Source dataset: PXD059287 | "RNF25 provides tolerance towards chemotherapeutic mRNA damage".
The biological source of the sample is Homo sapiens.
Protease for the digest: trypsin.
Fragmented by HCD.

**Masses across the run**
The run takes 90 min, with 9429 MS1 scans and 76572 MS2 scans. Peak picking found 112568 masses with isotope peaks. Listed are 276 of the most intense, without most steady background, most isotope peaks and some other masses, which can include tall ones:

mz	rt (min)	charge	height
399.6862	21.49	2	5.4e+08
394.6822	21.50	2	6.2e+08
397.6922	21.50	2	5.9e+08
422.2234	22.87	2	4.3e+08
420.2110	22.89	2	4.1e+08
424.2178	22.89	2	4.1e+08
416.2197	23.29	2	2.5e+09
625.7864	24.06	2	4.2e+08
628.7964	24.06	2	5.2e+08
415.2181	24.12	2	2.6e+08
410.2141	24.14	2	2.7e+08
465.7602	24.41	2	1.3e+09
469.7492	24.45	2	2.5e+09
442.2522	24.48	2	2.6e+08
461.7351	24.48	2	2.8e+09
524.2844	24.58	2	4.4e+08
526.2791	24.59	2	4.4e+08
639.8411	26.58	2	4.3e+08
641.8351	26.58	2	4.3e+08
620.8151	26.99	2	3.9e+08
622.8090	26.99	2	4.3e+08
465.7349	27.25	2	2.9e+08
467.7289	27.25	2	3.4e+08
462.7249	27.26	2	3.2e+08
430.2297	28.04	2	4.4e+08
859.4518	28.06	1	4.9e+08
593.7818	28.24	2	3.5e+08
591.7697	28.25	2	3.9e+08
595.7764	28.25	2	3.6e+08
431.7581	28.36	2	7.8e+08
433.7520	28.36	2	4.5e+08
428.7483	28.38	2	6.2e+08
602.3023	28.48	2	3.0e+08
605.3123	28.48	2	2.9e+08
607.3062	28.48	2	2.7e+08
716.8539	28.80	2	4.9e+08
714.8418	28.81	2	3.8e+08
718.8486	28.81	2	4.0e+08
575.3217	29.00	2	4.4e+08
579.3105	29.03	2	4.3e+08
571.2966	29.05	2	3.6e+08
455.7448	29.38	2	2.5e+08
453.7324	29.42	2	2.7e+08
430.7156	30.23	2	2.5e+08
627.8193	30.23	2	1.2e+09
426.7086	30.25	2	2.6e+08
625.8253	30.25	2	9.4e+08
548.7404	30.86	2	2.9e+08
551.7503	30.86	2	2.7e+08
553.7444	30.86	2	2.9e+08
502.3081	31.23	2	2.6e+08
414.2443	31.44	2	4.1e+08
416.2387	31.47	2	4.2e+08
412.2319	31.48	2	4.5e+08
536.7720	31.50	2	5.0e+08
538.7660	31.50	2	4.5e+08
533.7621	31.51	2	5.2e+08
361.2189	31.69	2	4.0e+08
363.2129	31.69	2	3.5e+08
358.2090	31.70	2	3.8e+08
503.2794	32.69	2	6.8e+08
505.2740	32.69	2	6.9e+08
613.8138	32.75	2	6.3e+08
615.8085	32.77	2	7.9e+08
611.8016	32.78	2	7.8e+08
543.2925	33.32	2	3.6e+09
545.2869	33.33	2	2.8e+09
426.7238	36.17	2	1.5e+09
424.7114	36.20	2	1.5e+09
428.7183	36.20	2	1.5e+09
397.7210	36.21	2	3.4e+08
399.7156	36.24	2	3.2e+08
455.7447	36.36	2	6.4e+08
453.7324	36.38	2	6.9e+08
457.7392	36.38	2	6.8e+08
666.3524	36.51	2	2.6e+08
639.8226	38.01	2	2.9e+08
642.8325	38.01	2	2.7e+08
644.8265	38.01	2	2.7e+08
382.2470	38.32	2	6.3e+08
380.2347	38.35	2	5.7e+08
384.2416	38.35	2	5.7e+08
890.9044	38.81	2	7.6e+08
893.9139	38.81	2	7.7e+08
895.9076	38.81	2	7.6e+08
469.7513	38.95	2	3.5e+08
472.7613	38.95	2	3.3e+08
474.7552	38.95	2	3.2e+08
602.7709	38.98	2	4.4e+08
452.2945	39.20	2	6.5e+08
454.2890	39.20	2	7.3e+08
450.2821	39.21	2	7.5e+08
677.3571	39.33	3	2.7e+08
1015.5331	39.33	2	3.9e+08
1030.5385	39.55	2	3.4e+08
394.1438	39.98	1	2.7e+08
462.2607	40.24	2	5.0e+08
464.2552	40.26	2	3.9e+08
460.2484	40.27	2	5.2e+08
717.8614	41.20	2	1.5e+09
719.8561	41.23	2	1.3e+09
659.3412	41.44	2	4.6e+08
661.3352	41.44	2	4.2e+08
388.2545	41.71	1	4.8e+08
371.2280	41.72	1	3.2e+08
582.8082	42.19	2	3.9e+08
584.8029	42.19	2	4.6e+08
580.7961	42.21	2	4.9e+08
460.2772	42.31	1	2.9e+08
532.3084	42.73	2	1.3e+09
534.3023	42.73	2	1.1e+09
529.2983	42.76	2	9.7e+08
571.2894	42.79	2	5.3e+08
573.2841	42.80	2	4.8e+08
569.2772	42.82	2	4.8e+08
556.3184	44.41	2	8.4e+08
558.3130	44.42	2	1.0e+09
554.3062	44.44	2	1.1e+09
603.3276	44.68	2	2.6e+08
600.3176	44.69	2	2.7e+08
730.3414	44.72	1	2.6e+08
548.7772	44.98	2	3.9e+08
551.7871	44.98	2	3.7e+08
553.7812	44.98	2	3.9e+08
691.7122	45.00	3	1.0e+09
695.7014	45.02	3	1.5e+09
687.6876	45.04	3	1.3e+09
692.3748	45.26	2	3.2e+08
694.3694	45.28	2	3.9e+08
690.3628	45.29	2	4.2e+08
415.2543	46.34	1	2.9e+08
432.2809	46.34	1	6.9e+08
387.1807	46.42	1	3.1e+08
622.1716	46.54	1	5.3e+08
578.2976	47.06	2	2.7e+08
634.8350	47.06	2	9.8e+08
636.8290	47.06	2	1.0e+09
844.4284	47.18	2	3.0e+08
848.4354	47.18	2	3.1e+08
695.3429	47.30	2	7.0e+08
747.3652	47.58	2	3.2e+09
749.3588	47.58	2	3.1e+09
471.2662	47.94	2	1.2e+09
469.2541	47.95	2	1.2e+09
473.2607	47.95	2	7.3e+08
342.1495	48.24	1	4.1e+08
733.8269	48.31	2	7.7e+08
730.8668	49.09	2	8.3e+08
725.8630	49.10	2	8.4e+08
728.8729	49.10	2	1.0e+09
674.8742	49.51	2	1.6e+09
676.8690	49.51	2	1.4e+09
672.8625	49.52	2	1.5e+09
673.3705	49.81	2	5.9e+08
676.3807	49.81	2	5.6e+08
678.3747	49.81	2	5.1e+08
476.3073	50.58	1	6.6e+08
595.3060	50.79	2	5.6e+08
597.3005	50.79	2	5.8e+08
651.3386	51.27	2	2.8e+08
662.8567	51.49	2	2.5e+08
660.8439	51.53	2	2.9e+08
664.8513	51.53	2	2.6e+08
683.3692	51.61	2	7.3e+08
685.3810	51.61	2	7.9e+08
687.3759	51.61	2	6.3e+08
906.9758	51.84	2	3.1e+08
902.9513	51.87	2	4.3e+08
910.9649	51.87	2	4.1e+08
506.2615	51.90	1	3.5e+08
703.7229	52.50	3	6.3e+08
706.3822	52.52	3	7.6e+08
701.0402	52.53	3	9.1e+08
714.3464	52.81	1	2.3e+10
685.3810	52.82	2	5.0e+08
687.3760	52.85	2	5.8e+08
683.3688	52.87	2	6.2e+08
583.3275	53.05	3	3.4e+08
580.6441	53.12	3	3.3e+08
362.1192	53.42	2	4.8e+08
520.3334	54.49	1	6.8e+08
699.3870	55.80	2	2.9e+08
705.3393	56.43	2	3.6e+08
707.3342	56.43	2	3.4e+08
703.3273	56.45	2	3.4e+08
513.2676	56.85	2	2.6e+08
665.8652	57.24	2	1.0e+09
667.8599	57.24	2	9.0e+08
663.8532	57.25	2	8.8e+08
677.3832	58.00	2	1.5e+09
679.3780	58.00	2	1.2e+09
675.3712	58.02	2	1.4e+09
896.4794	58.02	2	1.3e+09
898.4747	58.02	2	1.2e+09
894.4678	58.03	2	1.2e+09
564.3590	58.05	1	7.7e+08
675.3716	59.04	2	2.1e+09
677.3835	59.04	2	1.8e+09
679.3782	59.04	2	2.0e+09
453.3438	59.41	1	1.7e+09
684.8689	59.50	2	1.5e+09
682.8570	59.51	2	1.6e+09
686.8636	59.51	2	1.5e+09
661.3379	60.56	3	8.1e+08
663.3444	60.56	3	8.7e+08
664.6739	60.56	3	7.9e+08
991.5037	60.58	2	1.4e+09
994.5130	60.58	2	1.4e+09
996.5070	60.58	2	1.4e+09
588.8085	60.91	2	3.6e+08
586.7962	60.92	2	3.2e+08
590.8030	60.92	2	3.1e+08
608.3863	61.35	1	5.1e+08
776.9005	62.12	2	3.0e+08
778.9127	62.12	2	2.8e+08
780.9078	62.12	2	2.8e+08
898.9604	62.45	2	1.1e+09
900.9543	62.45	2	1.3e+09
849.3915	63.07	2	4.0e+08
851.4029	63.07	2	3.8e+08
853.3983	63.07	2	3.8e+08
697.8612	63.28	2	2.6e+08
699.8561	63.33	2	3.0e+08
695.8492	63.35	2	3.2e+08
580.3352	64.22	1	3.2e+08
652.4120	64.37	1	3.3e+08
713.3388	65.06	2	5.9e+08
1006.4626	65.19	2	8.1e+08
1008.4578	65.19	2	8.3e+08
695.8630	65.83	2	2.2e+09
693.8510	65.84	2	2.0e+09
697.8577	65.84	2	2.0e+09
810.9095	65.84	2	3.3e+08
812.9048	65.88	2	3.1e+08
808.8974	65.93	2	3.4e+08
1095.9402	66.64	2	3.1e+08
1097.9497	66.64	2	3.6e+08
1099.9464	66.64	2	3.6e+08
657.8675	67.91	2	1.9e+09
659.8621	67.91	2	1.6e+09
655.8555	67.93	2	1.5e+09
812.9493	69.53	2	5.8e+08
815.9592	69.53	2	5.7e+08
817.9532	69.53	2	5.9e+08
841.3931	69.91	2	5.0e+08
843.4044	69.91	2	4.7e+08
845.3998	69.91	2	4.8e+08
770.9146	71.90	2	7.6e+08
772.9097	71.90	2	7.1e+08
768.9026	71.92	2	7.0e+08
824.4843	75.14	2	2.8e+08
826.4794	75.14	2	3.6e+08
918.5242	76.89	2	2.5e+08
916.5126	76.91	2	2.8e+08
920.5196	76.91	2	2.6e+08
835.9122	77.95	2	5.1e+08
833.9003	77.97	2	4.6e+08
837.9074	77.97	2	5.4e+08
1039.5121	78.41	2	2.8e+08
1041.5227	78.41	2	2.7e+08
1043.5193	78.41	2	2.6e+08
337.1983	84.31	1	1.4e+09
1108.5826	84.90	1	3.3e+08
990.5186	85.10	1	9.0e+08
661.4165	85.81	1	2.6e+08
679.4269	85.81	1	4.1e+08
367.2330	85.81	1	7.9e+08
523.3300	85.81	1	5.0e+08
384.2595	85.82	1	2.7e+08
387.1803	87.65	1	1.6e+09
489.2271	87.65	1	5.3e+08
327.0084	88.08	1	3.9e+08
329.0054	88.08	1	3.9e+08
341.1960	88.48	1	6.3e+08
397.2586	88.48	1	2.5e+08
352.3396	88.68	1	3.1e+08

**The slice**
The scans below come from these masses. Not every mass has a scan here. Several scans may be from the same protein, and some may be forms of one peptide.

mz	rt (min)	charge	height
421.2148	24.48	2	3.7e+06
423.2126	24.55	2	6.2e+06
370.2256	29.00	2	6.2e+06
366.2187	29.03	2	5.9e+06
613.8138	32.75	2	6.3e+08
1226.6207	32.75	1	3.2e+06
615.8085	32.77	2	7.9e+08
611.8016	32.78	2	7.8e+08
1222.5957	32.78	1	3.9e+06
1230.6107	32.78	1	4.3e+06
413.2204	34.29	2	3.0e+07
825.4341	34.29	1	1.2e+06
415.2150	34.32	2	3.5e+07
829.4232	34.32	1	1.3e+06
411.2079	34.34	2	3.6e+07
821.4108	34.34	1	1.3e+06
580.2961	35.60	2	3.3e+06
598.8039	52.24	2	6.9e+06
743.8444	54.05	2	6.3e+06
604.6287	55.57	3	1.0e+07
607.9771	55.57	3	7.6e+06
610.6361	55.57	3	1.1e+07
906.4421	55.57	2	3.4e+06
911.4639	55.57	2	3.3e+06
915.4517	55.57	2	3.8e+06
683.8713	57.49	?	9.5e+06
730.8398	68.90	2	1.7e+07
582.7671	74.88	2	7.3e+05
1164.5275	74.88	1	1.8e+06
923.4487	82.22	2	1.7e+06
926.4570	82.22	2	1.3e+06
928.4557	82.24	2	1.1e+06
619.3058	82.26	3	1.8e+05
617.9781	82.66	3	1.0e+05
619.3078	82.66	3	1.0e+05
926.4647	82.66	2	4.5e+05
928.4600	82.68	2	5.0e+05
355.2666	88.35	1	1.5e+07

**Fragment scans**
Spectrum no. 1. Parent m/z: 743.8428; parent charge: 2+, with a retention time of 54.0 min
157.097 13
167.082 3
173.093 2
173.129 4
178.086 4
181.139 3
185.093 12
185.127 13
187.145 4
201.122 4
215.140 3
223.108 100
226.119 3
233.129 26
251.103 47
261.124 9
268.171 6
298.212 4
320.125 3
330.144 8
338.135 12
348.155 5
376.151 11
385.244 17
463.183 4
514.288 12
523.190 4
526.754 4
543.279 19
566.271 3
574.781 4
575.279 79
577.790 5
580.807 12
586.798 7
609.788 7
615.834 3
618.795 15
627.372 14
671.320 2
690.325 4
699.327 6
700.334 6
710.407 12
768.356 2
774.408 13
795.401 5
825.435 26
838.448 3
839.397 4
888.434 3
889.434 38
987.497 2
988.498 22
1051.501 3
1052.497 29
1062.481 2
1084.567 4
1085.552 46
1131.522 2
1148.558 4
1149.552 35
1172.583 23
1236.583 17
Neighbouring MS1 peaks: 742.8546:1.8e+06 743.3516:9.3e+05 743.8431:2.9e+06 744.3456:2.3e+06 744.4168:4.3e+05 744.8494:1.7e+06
Suggested sequence: SYSPYDM(ox)LESIR(+10)
Match probability: 99%
Could also be: nothing close
Source protein: Annexin A2 (ANXA2, P07355) (or a close relative)
Fragment ions: internal SP-CO (157.097), internal SP-H2O (167.082), internal SI-CO (173.129), internal SP (185.093), y1 (185.127), internal SI (201.122), a2 (223.108), internal PY-CO (233.129), b2 (251.103), internal PY (261.124), y2 (298.212), b3-H2O (320.125), internal YSP-H2O (330.144), b3 (338.135), internal YSP (348.155), internal PYD (376.151), y3 (385.244), internal SPYD (463.183), y4 (514.288), internal PYDM(ox) (523.190), y8^2 (526.754), y9-CH4SO^2 (543.279), y9-H2O^2 (566.271), y9^2 (575.279), y10-CH4SO^2 (586.798), y10-H2O^2 (609.788), y10^2 (618.795), y5 (627.372), y6-CH4SO (710.407), y6 (774.408), y7-CH4SO (825.435), y7 (889.434), y8-CH4SO (988.498), y8 (1052.497), y9-CH4SO (1085.552), y9 (1149.552), y10-CH4SO (1172.583), y10 (1236.583)

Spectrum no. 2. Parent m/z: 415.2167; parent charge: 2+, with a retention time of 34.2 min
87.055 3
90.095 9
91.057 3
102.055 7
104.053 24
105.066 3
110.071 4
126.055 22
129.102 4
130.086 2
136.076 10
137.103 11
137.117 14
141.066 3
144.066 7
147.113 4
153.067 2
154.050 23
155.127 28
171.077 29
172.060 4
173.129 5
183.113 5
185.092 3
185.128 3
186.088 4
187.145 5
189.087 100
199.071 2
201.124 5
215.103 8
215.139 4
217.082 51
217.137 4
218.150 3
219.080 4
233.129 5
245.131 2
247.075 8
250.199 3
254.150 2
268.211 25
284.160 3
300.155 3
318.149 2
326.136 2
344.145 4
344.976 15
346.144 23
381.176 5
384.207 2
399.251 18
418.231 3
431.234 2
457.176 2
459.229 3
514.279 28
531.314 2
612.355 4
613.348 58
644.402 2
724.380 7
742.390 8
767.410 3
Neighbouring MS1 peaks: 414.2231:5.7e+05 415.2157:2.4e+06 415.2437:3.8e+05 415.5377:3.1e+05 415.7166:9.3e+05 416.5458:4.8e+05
Suggested sequence: SEVDMLK(+8)
Match probability: 99%
Could also be: nothing close
Source protein: Annexin A2 (ANXA2, P07355) (or a close relative)
Fragment ions: immonium E (102.055), immonium M (104.053), y1-H2O (137.117), y1 (155.127), a2 (189.087), b2-H2O (199.071), internal VD (215.103), b2 (217.082), internal ML-CO (217.137), internal DM-CO (219.080), internal ML (245.131), internal DM (247.075), y2-H2O (250.199), y2 (268.211), internal EVD-H2O (326.136), internal EVD (344.145), internal VDM (346.144), y3 (399.251), internal VDML (459.229), y4 (514.279), y5 (613.348), y6-H2O (724.380), y6 (742.390)

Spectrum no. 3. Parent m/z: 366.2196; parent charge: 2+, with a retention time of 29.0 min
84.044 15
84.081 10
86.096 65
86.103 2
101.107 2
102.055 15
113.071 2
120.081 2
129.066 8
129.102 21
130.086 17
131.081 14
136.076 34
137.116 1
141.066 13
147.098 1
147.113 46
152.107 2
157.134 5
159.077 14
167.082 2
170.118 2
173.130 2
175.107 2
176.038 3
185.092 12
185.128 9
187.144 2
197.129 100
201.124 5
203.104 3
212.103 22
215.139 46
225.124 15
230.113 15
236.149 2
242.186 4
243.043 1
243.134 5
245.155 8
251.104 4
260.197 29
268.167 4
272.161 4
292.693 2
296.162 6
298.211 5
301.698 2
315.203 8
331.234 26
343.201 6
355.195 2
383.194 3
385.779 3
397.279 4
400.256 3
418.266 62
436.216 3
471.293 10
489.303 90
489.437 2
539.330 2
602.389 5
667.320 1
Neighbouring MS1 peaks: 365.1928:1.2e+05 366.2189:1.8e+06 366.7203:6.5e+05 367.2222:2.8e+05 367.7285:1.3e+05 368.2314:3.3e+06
Suggested sequence: ELASALK
Match probability: 90%
Could also be: nothing close
Source protein: Annexin A2 (ANXA2, P07355) (or a close relative)
Fragment ions: immonium E-H2O (84.044), immonium K-NH3 (84.081), immonium L/I (86.096), immonium K (101.107), a1 (102.055), y1-H2O (129.102), y1-NH3 (130.086), internal AS-CO (131.081), internal AS-H2O (141.066), y1 (147.113), internal LA-CO (157.134), internal AS (159.077), internal LA (185.128), y4-NH3^2 (201.124), internal ASA-H2O (212.103), a2 (215.139), b2-H2O (225.124), internal ASA (230.113), y5-H2O^2 (236.149), y2-H2O (242.186), b2 (243.134), y5^2 (245.155), y2 (260.197), internal LAS (272.161), y6-H2O^2 (292.693), b3-H2O (296.162), y6^2 (301.698), y3 (331.234), internal LASA (343.201), b4-H2O (383.194), y4-H2O (400.256), y4 (418.266), y5-H2O (471.293), y5 (489.303), y6 (602.389)

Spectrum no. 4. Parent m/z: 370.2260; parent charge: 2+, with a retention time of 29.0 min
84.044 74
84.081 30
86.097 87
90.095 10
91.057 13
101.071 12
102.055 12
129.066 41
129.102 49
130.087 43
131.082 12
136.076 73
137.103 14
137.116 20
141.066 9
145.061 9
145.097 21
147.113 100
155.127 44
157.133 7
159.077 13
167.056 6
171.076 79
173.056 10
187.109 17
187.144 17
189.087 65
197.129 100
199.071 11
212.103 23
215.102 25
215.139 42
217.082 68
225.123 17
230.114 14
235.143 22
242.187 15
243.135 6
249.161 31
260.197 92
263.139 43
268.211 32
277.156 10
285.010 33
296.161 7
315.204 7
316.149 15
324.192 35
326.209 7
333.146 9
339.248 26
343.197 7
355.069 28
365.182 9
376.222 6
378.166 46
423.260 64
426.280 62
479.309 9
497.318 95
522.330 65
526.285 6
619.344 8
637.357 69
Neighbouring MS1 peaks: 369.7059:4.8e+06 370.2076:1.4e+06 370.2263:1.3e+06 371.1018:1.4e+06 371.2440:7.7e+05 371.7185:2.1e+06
Against scan 3, this peptide measures about 8.01 Da heavier. The peaks in common include scan 3's b2. Shifted by that mass: that scan's y1 to 155.127, y2 to 268.211, y3 to 339.248, y4 to 426.280, y5 to 497.318.
Suggested sequence: ELASALK(+8)
Match probability: 95%
Could also be: nothing close
Source protein: Annexin A2 (ANXA2, P07355) (or a close relative)
Fragment ions: immonium E-H2O (84.044), immonium L/I (86.097), a1 (102.055), y1-H2O (137.116), y1 (155.127), internal ASA-H2O (212.103), a2 (215.139), b2-H2O (225.123), internal ASA (230.114), b2 (243.135), y5^2 (249.161), y2 (268.211), b3-H2O (296.161), y3 (339.248), internal LASA (343.197), y4 (426.280), y5-H2O (479.309), y5 (497.318)

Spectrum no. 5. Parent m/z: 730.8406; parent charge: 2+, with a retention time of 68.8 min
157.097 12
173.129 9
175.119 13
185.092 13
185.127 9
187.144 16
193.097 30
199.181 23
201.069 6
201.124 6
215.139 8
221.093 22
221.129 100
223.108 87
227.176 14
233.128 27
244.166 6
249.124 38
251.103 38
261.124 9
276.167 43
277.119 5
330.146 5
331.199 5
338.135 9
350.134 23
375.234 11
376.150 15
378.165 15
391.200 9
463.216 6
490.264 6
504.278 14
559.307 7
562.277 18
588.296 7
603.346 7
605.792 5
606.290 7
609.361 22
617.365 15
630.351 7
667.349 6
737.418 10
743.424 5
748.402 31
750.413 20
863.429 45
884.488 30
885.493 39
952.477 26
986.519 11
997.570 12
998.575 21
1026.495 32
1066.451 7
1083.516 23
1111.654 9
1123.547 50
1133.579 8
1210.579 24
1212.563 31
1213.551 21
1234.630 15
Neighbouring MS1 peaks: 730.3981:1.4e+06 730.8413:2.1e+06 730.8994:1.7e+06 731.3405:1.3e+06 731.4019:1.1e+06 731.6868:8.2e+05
Compared with scan 1, the neutral mass is about 26.00 Da lighter. The peaks in common include that scan's b2 and b3. Moved by the same mass, divided by the ion's charge: that scan's y6 to 748.402, y7 to 863.429, y8 to 1026.495, y9 to 1123.547, y9^2 to 562.277.
Suggested sequence: SYSPYDMLESIR
Match probability: 99%
Could also be: nothing close
Source protein: Annexin A2 (ANXA2, P07355) (or a close relative)
Fragment ions: y1 (175.119), a2 (223.108), b2 (251.103), b3 (338.135), y3 (375.234), internal PYD (376.150), y4 (504.278), y9^2 (562.277), y10^2 (605.792), y10^2+i (606.290), y5 (617.365), y6 (748.402), y7 (863.429), y8 (1026.495), y9 (1123.547), y10 (1210.579)
Probable co-eluting peptide: TFEMSDFIVDTR (2+), giving b2 (249.124), y2 (276.167), b3 (378.165), y4 (490.264), y5 (603.346), y6 (750.413), y8 (952.477), y9 (1083.516), y10 (1212.563)

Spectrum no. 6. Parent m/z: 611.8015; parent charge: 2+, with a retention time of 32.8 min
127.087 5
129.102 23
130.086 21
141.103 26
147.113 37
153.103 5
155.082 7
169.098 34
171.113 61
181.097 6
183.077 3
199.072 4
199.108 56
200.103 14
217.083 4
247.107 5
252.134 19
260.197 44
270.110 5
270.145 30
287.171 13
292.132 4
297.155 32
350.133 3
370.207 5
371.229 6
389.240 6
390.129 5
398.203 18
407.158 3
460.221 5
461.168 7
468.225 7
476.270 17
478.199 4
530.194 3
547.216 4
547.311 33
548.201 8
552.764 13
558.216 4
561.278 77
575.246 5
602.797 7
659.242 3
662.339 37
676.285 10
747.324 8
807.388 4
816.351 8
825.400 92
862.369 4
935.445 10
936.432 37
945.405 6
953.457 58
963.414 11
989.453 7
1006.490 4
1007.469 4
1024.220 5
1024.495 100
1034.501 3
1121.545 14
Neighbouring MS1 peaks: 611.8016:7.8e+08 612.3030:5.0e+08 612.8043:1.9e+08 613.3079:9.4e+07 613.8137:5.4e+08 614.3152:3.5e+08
Suggested sequence: TPAQYDASELK
Match probability: 99%
Could also be: nothing close
Source protein: Annexin A2 (ANXA2, P07355) (or a close relative)
Fragment ions: y1-H2O (129.102), y1-NH3 (130.086), internal PA-CO (141.103), y1 (147.113), internal PA (169.098), a2 (171.113), b2-H2O (181.097), internal SE-H2O (199.072), b2 (199.108), internal AQ (200.103), internal SE (217.083), b3-H2O (252.134), y2 (260.197), b3 (270.145), internal QY (292.132), internal PAQ (297.155), internal YDA (350.133), a4 (370.207), y3-H2O (371.229), y3 (389.240), b4 (398.203), internal QYD (407.158), internal PAQY (460.221), y8-H2O^2 (468.225), y4 (476.270), y5 (547.311), y10-NH3^2 (552.764), internal PAQYD (575.246), p-H2O^2 (602.797), y6 (662.339), b7 (747.324), y7-H2O (807.388), b8-H2O (816.351), y7 (825.400), y8-H2O (935.445), y8-NH3 (936.432), b9-H2O (945.405), y8 (953.457), b9 (963.414), y9-H2O (1006.490), y9-NH3 (1007.469), y9 (1024.495), y10 (1121.545)

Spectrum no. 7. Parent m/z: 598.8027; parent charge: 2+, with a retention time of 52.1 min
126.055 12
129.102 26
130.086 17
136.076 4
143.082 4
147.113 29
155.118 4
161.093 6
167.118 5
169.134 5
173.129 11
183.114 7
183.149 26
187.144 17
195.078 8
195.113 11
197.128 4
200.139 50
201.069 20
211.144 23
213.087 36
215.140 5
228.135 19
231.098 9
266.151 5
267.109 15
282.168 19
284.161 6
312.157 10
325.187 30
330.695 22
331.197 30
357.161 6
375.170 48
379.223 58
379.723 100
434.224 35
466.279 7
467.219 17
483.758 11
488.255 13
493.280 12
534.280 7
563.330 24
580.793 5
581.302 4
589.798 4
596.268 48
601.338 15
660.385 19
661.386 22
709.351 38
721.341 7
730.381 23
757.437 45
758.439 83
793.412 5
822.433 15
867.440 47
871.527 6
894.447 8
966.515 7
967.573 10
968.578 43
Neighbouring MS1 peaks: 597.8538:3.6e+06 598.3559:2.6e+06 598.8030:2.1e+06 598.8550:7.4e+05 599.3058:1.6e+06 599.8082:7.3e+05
Suggested sequence: [+42.0106]-STVHEILC[+125.0477]K
Match probability: 90%
Could also be: nothing close
Source protein: Annexin A2 (ANXA2, P07355) (or a close relative)
Fragment ions: y1-H2O (129.102), y1-NH3 (130.086), y1 (147.113), b2-H2O (213.087), b2 (231.098), b3-H2O (312.157), y2-H2O (357.161), y2 (375.170), y6^2 (434.224), y7^2 (483.758), y3 (488.255), internal HEIL (493.280), y8^2 (534.280), p-H2O^2 (589.798), b5 (596.268), y4 (601.338), b6 (709.351), y5 (730.381), b7 (822.433), y6 (867.440), y7 (966.515)
Probable co-eluting peptide: NLPLPPPPPPR (2+), giving b2 (228.135), b3 (325.187), y4 (466.279), y5 (563.330), y6 (660.385), y7 (757.437), y9 (967.573)

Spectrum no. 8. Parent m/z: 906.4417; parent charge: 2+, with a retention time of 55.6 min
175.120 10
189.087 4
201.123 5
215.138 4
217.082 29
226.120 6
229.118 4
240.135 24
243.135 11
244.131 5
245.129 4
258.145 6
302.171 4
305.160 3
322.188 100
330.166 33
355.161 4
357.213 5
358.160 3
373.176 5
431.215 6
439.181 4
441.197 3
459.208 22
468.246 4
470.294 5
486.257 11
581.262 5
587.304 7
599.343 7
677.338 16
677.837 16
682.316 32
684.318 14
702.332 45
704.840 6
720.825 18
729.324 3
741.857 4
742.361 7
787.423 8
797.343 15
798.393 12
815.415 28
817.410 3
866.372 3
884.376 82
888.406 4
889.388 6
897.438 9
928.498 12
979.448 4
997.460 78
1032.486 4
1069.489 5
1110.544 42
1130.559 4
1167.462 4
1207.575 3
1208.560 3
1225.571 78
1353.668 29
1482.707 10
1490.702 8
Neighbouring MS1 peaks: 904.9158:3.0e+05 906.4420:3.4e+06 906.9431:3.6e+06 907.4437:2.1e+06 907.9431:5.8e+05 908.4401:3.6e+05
Suggested sequence: TDLEKDIISDTSGDFR
Match probability: 99%
Could also be: nothing close
Source protein: Annexin A2 (ANXA2, P07355) (or a close relative)
Fragment ions: y1 (175.120), a2 (189.087), internal IS (201.123), internal LE-CO (215.138), b2 (217.082), internal DL (229.118), internal EK-H2O (240.135), internal LE (243.135), internal KD (244.131), internal EK (258.145), a3 (302.171), y2-NH3 (305.160), y2 (322.188), b3 (330.166), internal KDI (357.213), internal DLE (358.160), a4 (431.215), b4-H2O (441.197), b4 (459.208), internal KDII (470.294), internal DLEK (486.257), b5 (587.304), y12^2 (677.338), y12^2+i (677.837), y6 (682.316), b6-H2O (684.318), b6 (702.332), y13^2 (741.857), y13^2+i (742.361), a7 (787.423), y7 (797.343), y14^2 (798.393), b7 (815.415), y8-H2O (866.372), y8 (884.376), p-H2O^2 (897.438), b8 (928.498), y9-H2O (979.448), y9 (997.460), y10 (1110.544), b10 (1130.559), y11 (1225.571), y12 (1353.668), y13 (1482.707)

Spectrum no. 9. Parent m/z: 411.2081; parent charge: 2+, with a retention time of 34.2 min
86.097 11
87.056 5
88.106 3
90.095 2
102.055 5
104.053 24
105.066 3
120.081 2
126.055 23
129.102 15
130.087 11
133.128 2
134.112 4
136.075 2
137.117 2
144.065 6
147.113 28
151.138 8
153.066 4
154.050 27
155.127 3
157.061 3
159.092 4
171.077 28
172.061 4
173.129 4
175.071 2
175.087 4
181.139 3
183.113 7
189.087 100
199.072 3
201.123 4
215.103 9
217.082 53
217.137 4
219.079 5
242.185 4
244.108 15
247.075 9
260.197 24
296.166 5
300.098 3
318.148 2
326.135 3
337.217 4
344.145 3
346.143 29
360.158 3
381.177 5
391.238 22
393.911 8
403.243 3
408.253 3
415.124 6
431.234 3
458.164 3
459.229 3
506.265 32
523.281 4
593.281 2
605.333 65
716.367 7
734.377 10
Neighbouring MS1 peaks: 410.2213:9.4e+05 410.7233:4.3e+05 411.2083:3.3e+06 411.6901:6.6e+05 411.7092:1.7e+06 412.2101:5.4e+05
Against scan 2, this peptide measures about 8.02 Da lighter. Recurring here: that scan's b2. Moved by the same mass: that scan's y1 to 147.113, y2 to 260.197, y3 to 391.238, y4 to 506.265, y5 to 605.333.
Suggested sequence: SEVDMLK
Match probability: 99%
Could also be: nothing close
Source protein: Annexin A2 (ANXA2, P07355) (or a close relative)
Fragment ions: immonium L/I (86.097), immonium E (102.055), immonium M (104.053), y1-H2O (129.102), y1-NH3 (130.087), y1 (147.113), a2 (189.087), b2-H2O (199.072), internal VD (215.103), b2 (217.082), internal DM-CO (219.079), y2-H2O (242.185), internal DM (247.075), y2 (260.197), internal EVD-H2O (326.135), internal EVD (344.145), internal VDM (346.143), internal DML (360.158), y3 (391.238), internal VDML (459.229), y4 (506.265), y5 (605.333), y6-H2O (716.367), y6 (734.377)

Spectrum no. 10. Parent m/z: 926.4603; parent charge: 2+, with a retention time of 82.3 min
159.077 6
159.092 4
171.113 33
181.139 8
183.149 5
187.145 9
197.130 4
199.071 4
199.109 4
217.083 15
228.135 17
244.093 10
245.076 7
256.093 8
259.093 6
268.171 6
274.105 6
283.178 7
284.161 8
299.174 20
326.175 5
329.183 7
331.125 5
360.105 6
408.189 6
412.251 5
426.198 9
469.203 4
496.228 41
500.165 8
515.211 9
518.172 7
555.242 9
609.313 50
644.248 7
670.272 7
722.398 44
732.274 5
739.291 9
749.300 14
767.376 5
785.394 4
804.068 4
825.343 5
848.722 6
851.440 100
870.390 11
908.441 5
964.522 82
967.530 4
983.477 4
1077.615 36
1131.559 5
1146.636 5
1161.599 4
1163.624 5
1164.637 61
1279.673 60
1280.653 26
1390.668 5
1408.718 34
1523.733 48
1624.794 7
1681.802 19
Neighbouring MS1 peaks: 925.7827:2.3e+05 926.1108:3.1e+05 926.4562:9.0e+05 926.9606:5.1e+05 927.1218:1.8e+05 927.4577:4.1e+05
Suggested sequence: GLGTDEDSLIEIIC[+125.0477]SR[+6.0201]
Match probability: 90%
Could also be: nothing close
Source protein: Annexin A2 (ANXA2, P07355) (or a close relative)
Fragment ions: internal GT (159.077), b2 (171.113), y1 (181.139), internal TD-H2O (199.071), internal TD (217.083), b3 (228.135), internal DE (245.076), internal GTD-H2O (256.093), y2 (268.171), internal GTD (274.105), b4 (329.183), internal DED (360.105), b5-H2O (426.198), y3 (496.228), b6-H2O (555.242), y4 (609.313), b7-H2O (670.272), y5 (722.398), y6 (851.440), b9-H2O (870.390), y7 (964.522), b10-H2O (983.477), y8 (1077.615), y9-H2O (1146.636), y9 (1164.637), y10 (1279.673), y11 (1408.718), y12 (1523.733), y13 (1624.794), y14 (1681.802)

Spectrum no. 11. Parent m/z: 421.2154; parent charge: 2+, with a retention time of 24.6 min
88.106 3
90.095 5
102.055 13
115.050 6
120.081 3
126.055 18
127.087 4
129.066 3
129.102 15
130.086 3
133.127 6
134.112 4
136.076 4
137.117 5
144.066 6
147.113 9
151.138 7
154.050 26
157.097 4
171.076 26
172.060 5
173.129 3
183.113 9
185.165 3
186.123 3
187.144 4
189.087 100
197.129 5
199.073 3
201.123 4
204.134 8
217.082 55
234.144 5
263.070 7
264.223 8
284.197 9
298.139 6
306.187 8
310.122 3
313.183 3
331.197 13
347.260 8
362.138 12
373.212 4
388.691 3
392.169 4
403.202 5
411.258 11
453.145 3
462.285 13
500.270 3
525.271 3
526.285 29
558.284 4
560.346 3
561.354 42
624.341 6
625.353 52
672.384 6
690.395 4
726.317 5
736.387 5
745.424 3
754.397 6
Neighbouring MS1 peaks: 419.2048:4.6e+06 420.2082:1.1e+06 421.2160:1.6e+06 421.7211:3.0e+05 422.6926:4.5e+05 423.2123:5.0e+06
Relative to scan 9, this peptide measures about 20.01 Da heavier. Shared peaks include scan 9's b2. Shifted by that mass: scan 9's y3 to 411.258, y4 to 526.285, y5 to 625.353, y6 to 754.397.
Suggested sequence: SEVDM(ox)LK(+4)
Match probability: 99%
Could also be: nothing close
Source protein: Annexin A2 (ANXA2, P07355) (or a close relative)
Fragment ions: immonium E (102.055), y1-H2O (133.127), y1-NH3 (134.112), y1 (151.138), a2 (189.087), b2-H2O (199.073), b2 (217.082), internal DM(ox) (263.070), y2 (264.223), b3-H2O (298.139), y5^2 (313.183), y3-CH4SO (347.260), internal VDM(ox) (362.138), y3 (411.258), y4-CH4SO (462.285), y4 (526.285), y5-CH4SO (561.354), y5 (625.353), y6-CH4SO (690.395), y6-H2O (736.387), y6 (754.397)

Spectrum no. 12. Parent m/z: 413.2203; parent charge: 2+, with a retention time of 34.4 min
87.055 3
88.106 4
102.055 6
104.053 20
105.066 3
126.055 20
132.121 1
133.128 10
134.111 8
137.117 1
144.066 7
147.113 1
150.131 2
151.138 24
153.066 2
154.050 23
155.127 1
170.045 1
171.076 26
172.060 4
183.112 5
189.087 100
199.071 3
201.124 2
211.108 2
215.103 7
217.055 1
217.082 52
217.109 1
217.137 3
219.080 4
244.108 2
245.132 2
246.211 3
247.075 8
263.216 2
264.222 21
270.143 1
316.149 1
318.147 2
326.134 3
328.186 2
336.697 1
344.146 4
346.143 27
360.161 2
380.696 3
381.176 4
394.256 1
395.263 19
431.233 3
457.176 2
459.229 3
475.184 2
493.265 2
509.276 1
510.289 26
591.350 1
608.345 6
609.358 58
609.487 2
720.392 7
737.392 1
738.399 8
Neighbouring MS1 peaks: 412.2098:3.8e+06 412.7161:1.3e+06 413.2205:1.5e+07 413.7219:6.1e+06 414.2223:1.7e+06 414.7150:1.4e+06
Relative to scan 9, the neutral mass is about 4.02 Da heavier. Recurring here: scan 9's b2. Shifted by that mass: that scan's y1 to 151.138, y2 to 264.222, y3 to 395.263, y4 to 510.289, y5 to 609.358.
Suggested sequence: SEVDMLK(+4)
Match probability: 99%
Could also be: nothing close
Source protein: Annexin A2 (ANXA2, P07355) (or a close relative)
Fragment ions: immonium E (102.055), immonium M (104.053), y1-H2O (133.128), y1-NH3 (134.111), y1 (151.138), a2 (189.087), b2-H2O (199.071), internal VD (215.103), b2 (217.082), internal ML-CO (217.137), internal DM-CO (219.080), internal ML (245.132), y2-H2O (246.211), internal DM (247.075), y2 (264.222), b3 (316.149), internal EVD-H2O (326.134), internal EVD (344.146), internal VDM (346.143), internal DML (360.161), y3 (395.263), internal VDML (459.229), internal EVDM (475.184), y4-NH3 (493.265), y4 (510.289), y5-H2O (591.350), y5 (609.358), y6-H2O (720.392), y6 (738.399)

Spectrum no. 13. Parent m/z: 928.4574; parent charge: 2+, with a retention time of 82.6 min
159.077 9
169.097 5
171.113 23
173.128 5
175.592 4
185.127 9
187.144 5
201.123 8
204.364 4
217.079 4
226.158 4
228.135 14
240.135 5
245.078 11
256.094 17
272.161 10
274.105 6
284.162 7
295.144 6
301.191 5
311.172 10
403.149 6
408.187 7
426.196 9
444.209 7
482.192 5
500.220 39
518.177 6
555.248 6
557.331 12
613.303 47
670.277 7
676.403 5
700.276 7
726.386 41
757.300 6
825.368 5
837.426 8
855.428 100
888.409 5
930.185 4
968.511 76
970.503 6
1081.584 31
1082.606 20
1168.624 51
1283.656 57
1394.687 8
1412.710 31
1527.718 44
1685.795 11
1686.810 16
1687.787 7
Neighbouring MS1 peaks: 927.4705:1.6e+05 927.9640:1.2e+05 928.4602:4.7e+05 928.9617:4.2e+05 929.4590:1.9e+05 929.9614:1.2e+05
Against scan 10, this peptide measures about 3.99 Da heavier. The peaks in common include that scan's b2 and b3. Shifted by that mass: that scan's y1 to 185.127, y2 to 272.161, y3 to 500.220, y4 to 613.303, y5 to 726.386.
Suggested sequence: GLGTDEDSLIEIIC[+125.0477]SR[+10.0083]
Match probability: 90%
Could also be: nothing close
Source protein: Annexin A2 (ANXA2, P07355) (or a close relative)
Fragment ions: internal GT (159.077), b2 (171.113), internal SL-CO (173.128), y1 (185.127), internal SL (201.123), b3 (228.135), internal DE (245.078), internal GTD-H2O (256.094), y2 (272.161), internal GTD (274.105), b4-H2O (311.172), internal GTDE (403.149), b5-H2O (426.196), b5 (444.209), y3 (500.220), b6-H2O (555.248), y4 (613.303), b7-H2O (670.277), y5 (726.386), b8-H2O (757.300), y6-H2O (837.426), y6 (855.428), b9 (888.409), y7 (968.511), y8 (1081.584), y9 (1168.624), y10 (1283.656), y11-H2O (1394.687), y11 (1412.710), y12 (1527.718), y14 (1685.795), y14+i (1686.810)

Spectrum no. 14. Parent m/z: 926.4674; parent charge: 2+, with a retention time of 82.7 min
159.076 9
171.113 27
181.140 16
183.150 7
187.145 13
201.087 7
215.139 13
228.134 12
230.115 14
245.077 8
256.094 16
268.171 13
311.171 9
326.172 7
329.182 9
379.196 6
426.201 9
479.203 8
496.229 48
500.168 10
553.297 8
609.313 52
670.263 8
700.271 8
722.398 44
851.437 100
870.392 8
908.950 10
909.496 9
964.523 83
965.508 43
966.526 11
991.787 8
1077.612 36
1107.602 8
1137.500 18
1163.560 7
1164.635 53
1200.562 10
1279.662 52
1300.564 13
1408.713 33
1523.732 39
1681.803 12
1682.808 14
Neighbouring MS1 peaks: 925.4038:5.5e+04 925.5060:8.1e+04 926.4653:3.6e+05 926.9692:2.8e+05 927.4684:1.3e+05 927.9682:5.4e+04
Same precursor as scan 10 and at about the same time. Recurring here: that scan's y6, y7, y8, y9, y10, y11, y12 and y14.
Suggested sequence: GLGTDEDSLIEIIC[+125.0477]SR[+6.0201]
Match probability: 90%
Could also be: nothing close
Source protein: Annexin A2 (ANXA2, P07355) (or a close relative)
Fragment ions: internal GT (159.076), b2 (171.113), y1 (181.140), b3 (228.134), internal DE (245.077), y2 (268.171), b4-H2O (311.171), b4 (329.182), b5-H2O (426.201), y3-NH3 (479.203), y3 (496.229), y4 (609.313), b7-H2O (670.263), y5 (722.398), y6 (851.437), b9-H2O (870.392), y7 (964.523), y8 (1077.612), y9 (1164.635), y10 (1279.662), y11 (1408.713), y12 (1523.732), y14 (1681.803), y14+i (1682.808)

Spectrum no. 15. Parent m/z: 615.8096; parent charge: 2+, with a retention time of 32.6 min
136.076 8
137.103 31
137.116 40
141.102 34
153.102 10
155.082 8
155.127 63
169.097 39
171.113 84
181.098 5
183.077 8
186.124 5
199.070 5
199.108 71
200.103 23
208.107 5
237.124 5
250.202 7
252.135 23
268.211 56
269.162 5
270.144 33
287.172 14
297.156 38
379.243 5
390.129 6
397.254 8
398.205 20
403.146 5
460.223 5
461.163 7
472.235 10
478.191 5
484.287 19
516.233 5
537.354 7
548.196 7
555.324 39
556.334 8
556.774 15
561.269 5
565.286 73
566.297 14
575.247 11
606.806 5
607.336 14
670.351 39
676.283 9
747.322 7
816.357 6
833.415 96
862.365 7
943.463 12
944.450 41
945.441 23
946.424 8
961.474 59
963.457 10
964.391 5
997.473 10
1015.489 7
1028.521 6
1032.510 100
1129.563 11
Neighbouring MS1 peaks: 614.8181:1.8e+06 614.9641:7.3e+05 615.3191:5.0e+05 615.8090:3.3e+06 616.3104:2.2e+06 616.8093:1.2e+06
Compared with scan 6, the neutral mass is about 8.02 Da heavier. Shared peaks include that scan's b2, b3 and b4. Shifted by that mass: that scan's y1 to 155.127, y2 to 268.211, y3 to 397.254, y4 to 484.287, y5 to 555.324.
Suggested sequence: TPAQYDASELK(+8)
Match probability: 99%
Could also be: nothing close
Source protein: Annexin A2 (ANXA2, P07355) (or a close relative)
Fragment ions: immonium Y (136.076), y1-H2O (137.116), internal PA-CO (141.102), y1 (155.127), internal PA (169.097), a2 (171.113), b2-H2O (181.098), b2 (199.108), internal AQ (200.103), y2-H2O (250.202), b3-H2O (252.135), y2 (268.211), y5-H2O^2 (269.162), b3 (270.144), internal PAQ (297.156), y3-H2O (379.243), y3 (397.254), b4 (398.205), internal DASE (403.146), internal PAQY (460.223), y8-H2O^2 (472.235), internal AQYD (478.191), y4 (484.287), y5 (555.324), y10-NH3^2 (556.774), b5 (561.269), y10^2 (565.286), internal PAQYD (575.247), p-H2O^2 (606.806), y6 (670.351), b8-H2O (816.357), y7 (833.415), y8-H2O (943.463), y8-NH3 (944.450), y8 (961.474), y9-NH3 (1015.489), y9 (1032.510), y10 (1129.563)

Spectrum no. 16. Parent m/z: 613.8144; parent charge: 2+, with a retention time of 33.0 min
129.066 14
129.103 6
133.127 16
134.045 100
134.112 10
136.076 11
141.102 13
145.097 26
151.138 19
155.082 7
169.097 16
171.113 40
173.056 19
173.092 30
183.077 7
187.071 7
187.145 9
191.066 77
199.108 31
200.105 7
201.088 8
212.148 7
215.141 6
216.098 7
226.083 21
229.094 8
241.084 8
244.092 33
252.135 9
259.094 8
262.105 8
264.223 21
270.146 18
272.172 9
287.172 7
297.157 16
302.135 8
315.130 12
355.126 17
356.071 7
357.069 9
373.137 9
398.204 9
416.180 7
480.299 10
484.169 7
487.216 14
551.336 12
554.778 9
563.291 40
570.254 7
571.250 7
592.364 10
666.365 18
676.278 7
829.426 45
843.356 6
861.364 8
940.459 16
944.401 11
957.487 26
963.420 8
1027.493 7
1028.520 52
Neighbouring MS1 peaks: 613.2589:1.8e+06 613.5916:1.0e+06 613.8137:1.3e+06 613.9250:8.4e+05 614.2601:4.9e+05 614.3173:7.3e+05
Against scan 6, the neutral mass is about 4.03 Da heavier. Recurring here: that scan's b2, b3 and b4. Shifted by that mass: that scan's y1 to 151.138, y2 to 264.223, y4 to 480.299, y5 to 551.336, y6 to 666.365.
Suggested sequence: TPAQYDASELK(+4)
Match probability: 99%
Could also be: nothing close
Source protein: Annexin A2 (ANXA2, P07355) (or a close relative)
Fragment ions: y1-H2O (133.127), y1-NH3 (134.112), immonium Y (136.076), y1 (151.138), a2 (171.113), b2 (199.108), b3-H2O (252.135), y2 (264.223), b3 (270.146), internal PAQ (297.157), b4 (398.204), y4 (480.299), y5 (551.336), y10-NH3^2 (554.778), y10^2 (563.291), y6 (666.365), y7 (829.426), y8-NH3 (940.459), y8 (957.487), y9 (1028.520)

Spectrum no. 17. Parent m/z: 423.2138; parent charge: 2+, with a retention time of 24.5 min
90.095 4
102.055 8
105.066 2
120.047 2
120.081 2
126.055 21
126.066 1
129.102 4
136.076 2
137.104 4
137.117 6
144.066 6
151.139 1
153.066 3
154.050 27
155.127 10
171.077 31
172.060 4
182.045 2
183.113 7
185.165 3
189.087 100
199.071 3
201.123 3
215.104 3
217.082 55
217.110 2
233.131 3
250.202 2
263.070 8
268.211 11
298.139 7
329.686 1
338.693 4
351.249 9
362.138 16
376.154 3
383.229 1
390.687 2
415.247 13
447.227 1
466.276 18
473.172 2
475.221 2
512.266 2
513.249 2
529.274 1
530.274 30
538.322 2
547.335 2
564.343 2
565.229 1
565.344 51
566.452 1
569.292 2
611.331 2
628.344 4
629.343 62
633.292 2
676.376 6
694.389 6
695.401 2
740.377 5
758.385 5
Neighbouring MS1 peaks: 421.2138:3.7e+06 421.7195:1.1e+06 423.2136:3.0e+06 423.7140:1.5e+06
Relative to scan 2, the neutral mass is about 15.99 Da heavier. Recurring here: that scan's b2, y1 and y2. Shifted by that mass: that scan's y3 to 415.247, y4 to 530.274, y5 to 629.343, y6 to 758.385.
Suggested sequence: SEVDM(ox)LK(+8)
Match probability: 99%
Could also be: nothing close
Source protein: Annexin A2 (ANXA2, P07355) (or a close relative)
Fragment ions: immonium E (102.055), y1-H2O (137.117), y1 (155.127), a2 (189.087), b2-H2O (199.071), internal VD (215.104), b2 (217.082), y2-H2O (250.202), internal DM(ox) (263.070), y2 (268.211), b3-H2O (298.139), y3-CH4SO (351.249), internal VDM(ox) (362.138), internal DM(ox)L (376.154), y3 (415.247), y4-CH4SO (466.276), internal VDM(ox)L (475.221), y4-H2O (512.266), y4-NH3 (513.249), y4 (530.274), y5-CH4SO (565.344), y5-H2O (611.331), y5 (629.343), y6-CH4SO (694.389), y6-H2O (740.377), y6 (758.385)

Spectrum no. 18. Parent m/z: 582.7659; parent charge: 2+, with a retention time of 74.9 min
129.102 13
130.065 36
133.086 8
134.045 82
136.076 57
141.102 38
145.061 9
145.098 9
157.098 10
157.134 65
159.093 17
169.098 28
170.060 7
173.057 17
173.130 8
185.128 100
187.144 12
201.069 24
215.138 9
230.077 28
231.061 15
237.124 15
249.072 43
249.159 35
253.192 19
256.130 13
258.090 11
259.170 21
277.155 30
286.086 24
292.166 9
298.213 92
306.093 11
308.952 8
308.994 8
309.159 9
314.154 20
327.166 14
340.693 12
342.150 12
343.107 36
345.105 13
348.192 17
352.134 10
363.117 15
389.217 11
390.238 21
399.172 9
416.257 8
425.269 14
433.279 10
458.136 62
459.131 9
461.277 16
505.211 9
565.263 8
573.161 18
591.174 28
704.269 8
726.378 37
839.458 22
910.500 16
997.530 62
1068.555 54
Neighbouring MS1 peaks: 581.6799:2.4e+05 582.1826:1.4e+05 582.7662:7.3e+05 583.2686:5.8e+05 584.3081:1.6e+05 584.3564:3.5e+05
Suggested sequence: ALLYLC[+125.0477]GGDD
Match probability: 90%
Could also be: nothing close
Source protein: Annexin A2 (ANXA2, P07355) (or a close relative)
Fragment ions: y1 (134.045), immonium Y (136.076), a2 (157.134), b2 (185.128), internal GGD (230.077), y2-H2O (231.061), y2 (249.072), b3 (298.213), y3 (306.093), internal C[+125.0477]GG (343.107), y4-H2O (345.105), y4 (363.117), internal LLY (390.238), internal LC[+125.0477]G (399.172), a4 (433.279), internal C[+125.0477]GGD (458.136), b4 (461.277), internal YLC[+125.0477] (505.211), y5-H2O (573.161), y5 (591.174)

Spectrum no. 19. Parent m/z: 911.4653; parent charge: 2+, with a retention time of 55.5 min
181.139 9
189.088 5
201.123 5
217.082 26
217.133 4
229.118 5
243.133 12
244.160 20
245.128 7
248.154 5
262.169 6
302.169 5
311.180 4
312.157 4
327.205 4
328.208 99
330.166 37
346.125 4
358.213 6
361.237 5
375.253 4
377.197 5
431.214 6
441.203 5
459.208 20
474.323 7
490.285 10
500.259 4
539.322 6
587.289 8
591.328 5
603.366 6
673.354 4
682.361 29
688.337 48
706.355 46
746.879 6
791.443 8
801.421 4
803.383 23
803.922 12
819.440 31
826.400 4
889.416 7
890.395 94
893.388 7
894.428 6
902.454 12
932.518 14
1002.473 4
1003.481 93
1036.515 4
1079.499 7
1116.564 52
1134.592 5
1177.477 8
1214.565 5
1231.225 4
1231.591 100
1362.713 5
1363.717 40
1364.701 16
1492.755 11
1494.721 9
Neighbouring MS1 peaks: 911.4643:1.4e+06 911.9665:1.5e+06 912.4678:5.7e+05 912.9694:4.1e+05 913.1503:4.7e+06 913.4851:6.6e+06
Relative to scan 8, the neutral mass is about 10.05 Da heavier. Shared peaks include scan 8's b2, b3 and b4. Shifted by that mass, divided by the ion's charge: that scan's y12 to 1363.717, y12^2 to 682.361, y13 to 1492.755, y13^2 to 746.879.
Suggested sequence: TDLEK(+4)DIISDTSGDFR(+6)
Match probability: 99%
Could also be: nothing close
Source protein: Annexin A2 (ANXA2, P07355) (or a close relative)
Fragment ions: y1 (181.139), a2 (189.088), internal IS (201.123), b2 (217.082), internal DL (229.118), internal LE (243.133), internal EK(+4)-H2O (244.160), internal K(+4)D (248.154), internal EK(+4) (262.169), a3 (302.169), y2-NH3 (311.180), b3-H2O (312.157), y2 (328.208), b3 (330.166), internal K(+4)DI (361.237), internal LEK(+4) (375.253), internal EK(+4)D (377.197), a4 (431.214), b4-H2O (441.203), b4 (459.208), internal K(+4)DII (474.323), internal DLEK(+4) (490.285), y4 (500.259), y5 (587.289), b5 (591.328), y12-H2O^2 (673.354), y12^2 (682.361), y6 (688.337), b6 (706.355), y13^2 (746.879), a7 (791.443), b7 (819.440), y8 (890.395), p-H2O^2 (902.454), b8 (932.518), y9 (1003.481), y10 (1116.564), b10 (1134.592), y11-NH3 (1214.565), y11 (1231.591), y12 (1363.717), y13 (1492.755), b14 (1494.721)

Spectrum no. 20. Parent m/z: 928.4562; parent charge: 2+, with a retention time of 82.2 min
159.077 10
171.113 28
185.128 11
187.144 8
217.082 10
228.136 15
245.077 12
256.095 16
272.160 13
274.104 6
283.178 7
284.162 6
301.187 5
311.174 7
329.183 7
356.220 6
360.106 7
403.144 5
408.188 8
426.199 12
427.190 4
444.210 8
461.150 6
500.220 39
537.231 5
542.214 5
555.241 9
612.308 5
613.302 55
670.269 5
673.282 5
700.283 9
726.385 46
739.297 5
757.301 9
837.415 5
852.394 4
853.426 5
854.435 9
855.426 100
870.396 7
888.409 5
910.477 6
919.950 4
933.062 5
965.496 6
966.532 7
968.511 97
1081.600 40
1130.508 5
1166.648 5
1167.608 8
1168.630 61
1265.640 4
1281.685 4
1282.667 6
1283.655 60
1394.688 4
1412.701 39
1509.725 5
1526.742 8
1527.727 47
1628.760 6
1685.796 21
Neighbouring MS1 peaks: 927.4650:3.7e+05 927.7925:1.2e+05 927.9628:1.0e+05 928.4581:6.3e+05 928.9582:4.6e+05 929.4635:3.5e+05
Same precursor as scan 13 and at about the same time. Recurring here: that scan's y6, y7, y8, y9, y10, y11, y12 and y14.
Suggested sequence: GLGTDEDSLIEIIC[+125.0477]SR[+10.0083]
Match probability: 90%
Could also be: nothing close
Source protein: Annexin A2 (ANXA2, P07355) (or a close relative)
Fragment ions: internal GT (159.077), b2 (171.113), y1 (185.128), internal TD (217.082), b3 (228.136), internal DE (245.077), internal GTD-H2O (256.095), y2 (272.160), internal GTD (274.104), a4 (301.187), b4-H2O (311.174), b4 (329.183), internal LIE (356.220), internal DED (360.106), internal GTDE (403.144), b5-H2O (426.199), b5 (444.210), internal TDED (461.150), y3 (500.220), b6-H2O (555.241), y4 (613.302), b7-H2O (670.269), y5 (726.385), b8-H2O (757.301), y6-H2O (837.415), y6 (855.426), p-NH3^2 (919.950), y7 (968.511), y8 (1081.600), y9 (1168.630), y10-H2O (1265.640), y10 (1283.655), y11-H2O (1394.688), y11 (1412.701), y12-H2O (1509.725), y12 (1527.727), y13 (1628.760), y14 (1685.796)

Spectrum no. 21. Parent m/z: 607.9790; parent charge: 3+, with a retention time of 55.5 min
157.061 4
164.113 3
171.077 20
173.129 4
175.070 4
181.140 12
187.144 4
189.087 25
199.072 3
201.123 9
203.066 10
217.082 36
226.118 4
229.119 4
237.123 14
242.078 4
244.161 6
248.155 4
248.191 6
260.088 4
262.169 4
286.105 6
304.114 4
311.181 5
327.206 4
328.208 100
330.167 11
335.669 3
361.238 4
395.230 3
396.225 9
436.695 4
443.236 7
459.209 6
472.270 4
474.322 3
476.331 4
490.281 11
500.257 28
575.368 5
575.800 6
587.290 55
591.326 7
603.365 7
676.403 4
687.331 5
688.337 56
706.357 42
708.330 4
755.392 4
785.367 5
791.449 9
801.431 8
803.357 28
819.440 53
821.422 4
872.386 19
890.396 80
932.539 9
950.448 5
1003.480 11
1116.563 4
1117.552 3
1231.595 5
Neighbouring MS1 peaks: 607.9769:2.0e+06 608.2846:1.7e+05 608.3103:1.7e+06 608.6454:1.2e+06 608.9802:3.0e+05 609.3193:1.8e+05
The same neutral mass as scan 19, at another charge and at about the same time. The peaks in common include scan 19's y2, y4, y5, y6, y8, y9, y10 and y11.
Suggested sequence: TDLEK(+4)DIISDTSGDFR(+6)
Match probability: 99%
Could also be: nothing close
Source protein: Annexin A2 (ANXA2, P07355) (or a close relative)
Fragment ions: y1-NH3 (164.113), internal IS-CO (173.129), internal SD-CO (175.070), y1 (181.140), a2 (189.087), b2-H2O (199.072), internal IS (201.123), internal SD (203.066), b2 (217.082), internal DL (229.119), internal SGD-H2O (242.078), internal EK(+4)-H2O (244.161), internal K(+4)D (248.155), internal SGD (260.088), internal EK(+4) (262.169), internal SDT-H2O (286.105), internal SDT (304.114), y2-NH3 (311.181), y2 (328.208), b3 (330.167), y6-H2O^2 (335.669), internal K(+4)DI (361.238), y8-H2O^2 (436.695), y3 (443.236), b4 (459.209), internal K(+4)DII (474.322), internal DLEK(+4) (490.281), y4 (500.257), y5 (587.290), b5 (591.326), y6 (688.337), b6 (706.357), a7 (791.449), b7-H2O (801.431), y7 (803.357), b7 (819.440), y8-H2O (872.386), y8 (890.396), y9 (1003.480), y10 (1116.563), b10-NH3 (1117.552), y11 (1231.595)

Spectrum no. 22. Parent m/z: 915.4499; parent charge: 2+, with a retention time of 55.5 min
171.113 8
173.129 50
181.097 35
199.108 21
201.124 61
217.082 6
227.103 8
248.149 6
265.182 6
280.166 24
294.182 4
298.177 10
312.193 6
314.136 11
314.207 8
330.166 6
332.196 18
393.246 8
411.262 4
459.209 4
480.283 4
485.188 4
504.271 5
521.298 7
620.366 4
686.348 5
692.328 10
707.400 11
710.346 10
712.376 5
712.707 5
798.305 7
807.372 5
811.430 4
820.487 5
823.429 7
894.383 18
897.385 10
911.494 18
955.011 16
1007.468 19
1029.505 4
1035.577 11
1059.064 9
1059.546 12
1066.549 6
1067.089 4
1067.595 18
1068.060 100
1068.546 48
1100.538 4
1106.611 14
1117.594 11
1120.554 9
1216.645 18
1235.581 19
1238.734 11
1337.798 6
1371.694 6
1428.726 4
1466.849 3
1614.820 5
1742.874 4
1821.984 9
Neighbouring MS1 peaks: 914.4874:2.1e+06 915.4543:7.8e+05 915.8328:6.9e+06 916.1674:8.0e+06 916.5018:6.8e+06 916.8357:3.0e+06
Compared with scan 8, this peptide measures about 18.02 Da heavier. Shared peaks include that scan's b2, b3 and b4. Moved by the same mass, divided by the ion's charge: scan 8's y12 to 1371.694, y12^2 to 686.348.
Suggested sequence: TDLEK(+8)DIISDTSGDFR(+10)
Match probability: 99%
Could also be: nothing close
Source protein: Annexin A2 (ANXA2, P07355) (or a close relative)
Fragment ions: b2 (217.082), b3 (330.166), y2 (332.196), b4 (459.209), y12^2 (686.348), y6 (692.328), b6 (710.346), b7 (823.429), y8 (894.383), y9 (1007.468), y10 (1120.554), y11 (1235.581), y12 (1371.694)

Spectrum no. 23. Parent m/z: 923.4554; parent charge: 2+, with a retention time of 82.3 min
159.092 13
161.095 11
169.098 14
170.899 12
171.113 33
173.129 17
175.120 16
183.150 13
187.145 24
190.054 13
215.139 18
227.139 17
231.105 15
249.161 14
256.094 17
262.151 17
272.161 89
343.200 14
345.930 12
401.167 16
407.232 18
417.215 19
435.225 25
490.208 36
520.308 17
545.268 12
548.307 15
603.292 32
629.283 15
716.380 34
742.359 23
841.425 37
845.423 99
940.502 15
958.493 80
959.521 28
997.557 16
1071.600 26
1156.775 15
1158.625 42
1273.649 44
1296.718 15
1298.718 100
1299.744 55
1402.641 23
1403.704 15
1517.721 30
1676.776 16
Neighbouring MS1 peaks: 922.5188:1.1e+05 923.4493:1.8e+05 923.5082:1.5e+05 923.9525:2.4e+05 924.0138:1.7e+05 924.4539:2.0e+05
Relative to scan 10, the neutral mass is about 6.01 Da lighter. The peaks in common include that scan's b2. Shifted by that mass: scan 10's y3 to 490.208, y4 to 603.292, y5 to 716.380, y6 to 845.423, y7 to 958.493.
Suggested sequence: GLGTDEDSLIEIIC[+125.0477]SR
Match probability: 90%
Could also be: nothing close
Source protein: Annexin A2 (ANXA2, P07355) (or a close relative)
Fragment ions: b2 (171.113), y1 (175.120), y2 (262.151), internal LGT (272.161), y3 (490.208), y4 (603.292), y5 (716.380), y6 (845.423), y7-H2O (940.502), y7 (958.493), y8 (1071.600), y9 (1158.625), y10 (1273.649), y12 (1517.721)

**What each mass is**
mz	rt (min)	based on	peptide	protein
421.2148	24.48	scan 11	SEVDM(ox)LK(+4)	ANXA2 (or a close relative)
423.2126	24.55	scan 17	SEVDM(ox)LK(+8)	ANXA2 (or a close relative)
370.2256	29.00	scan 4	ELASALK(+8)	ANXA2 (or a close relative)
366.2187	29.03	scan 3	ELASALK	ANXA2 (or a close relative)
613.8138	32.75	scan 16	TPAQYDASELK(+4)	ANXA2 (or a close relative)
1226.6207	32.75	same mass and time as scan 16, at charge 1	TPAQYDASELK(+4)	ANXA2 (or a close relative)
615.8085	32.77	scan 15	TPAQYDASELK(+8)	ANXA2 (or a close relative)
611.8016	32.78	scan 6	TPAQYDASELK	ANXA2 (or a close relative)
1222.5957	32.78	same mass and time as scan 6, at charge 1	TPAQYDASELK	ANXA2 (or a close relative)
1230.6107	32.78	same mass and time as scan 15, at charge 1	TPAQYDASELK(+8)	ANXA2 (or a close relative)
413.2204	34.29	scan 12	SEVDMLK(+4)	ANXA2 (or a close relative)
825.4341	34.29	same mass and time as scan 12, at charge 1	SEVDMLK(+4)	ANXA2 (or a close relative)
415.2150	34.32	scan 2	SEVDMLK(+8)	ANXA2 (or a close relative)
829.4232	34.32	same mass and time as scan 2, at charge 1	SEVDMLK(+8)	ANXA2 (or a close relative)
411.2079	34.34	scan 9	SEVDMLK	ANXA2 (or a close relative)
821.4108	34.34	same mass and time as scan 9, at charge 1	SEVDMLK	ANXA2 (or a close relative)
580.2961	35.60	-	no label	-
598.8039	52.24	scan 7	[+42.0106]-STVHEILC[+125.0477]K	ANXA2 (or a close relative)
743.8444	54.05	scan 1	SYSPYDM(ox)LESIR(+10)	ANXA2 (or a close relative)
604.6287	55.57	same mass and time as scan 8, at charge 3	TDLEKDIISDTSGDFR	ANXA2 (or a close relative)
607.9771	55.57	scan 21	TDLEK(+4)DIISDTSGDFR(+6)	ANXA2 (or a close relative)
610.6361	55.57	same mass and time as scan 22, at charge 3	TDLEK(+8)DIISDTSGDFR(+10)	ANXA2 (or a close relative)
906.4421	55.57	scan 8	TDLEKDIISDTSGDFR	ANXA2 (or a close relative)
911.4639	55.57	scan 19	TDLEK(+4)DIISDTSGDFR(+6)	ANXA2 (or a close relative)
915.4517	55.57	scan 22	TDLEK(+8)DIISDTSGDFR(+10)	ANXA2 (or a close relative)
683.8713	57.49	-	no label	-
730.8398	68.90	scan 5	SYSPYDMLESIR	ANXA2 (or a close relative)
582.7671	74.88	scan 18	ALLYLC[+125.0477]GGDD	ANXA2 (or a close relative)
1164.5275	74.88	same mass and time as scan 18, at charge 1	ALLYLC[+125.0477]GGDD	ANXA2 (or a close relative)
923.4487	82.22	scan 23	GLGTDEDSLIEIIC[+125.0477]SR	ANXA2 (or a close relative)
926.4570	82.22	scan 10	GLGTDEDSLIEIIC[+125.0477]SR[+6.0201]	ANXA2 (or a close relative)
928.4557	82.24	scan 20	GLGTDEDSLIEIIC[+125.0477]SR[+10.0083]	ANXA2 (or a close relative)
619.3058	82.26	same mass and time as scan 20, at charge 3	GLGTDEDSLIEIIC[+125.0477]SR[+10.0083]	ANXA2 (or a close relative)
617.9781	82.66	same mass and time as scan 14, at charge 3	GLGTDEDSLIEIIC[+125.0477]SR[+6.0201]	ANXA2 (or a close relative)
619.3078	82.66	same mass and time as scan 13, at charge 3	GLGTDEDSLIEIIC[+125.0477]SR[+10.0083]	ANXA2 (or a close relative)
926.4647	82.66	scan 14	GLGTDEDSLIEIIC[+125.0477]SR[+6.0201]	ANXA2 (or a close relative)
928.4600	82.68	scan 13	GLGTDEDSLIEIIC[+125.0477]SR[+10.0083]	ANXA2 (or a close relative)
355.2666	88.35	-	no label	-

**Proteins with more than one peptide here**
- Scans 1, 2, 3, 4, 5, 6, 7, 8, 9, 10, 11, 12, 13, 14, 15, 16, 17, 18, 19, 20, 21, 22 and 23: 8 peptides of Annexin A2 (ANXA2, P07355). These scans cover residues 2-10, 82-88, 105-115, 120-135, 153-168, 234-245, 296-302 and 330-339 of its 339 residues. Each could also come from a close relative.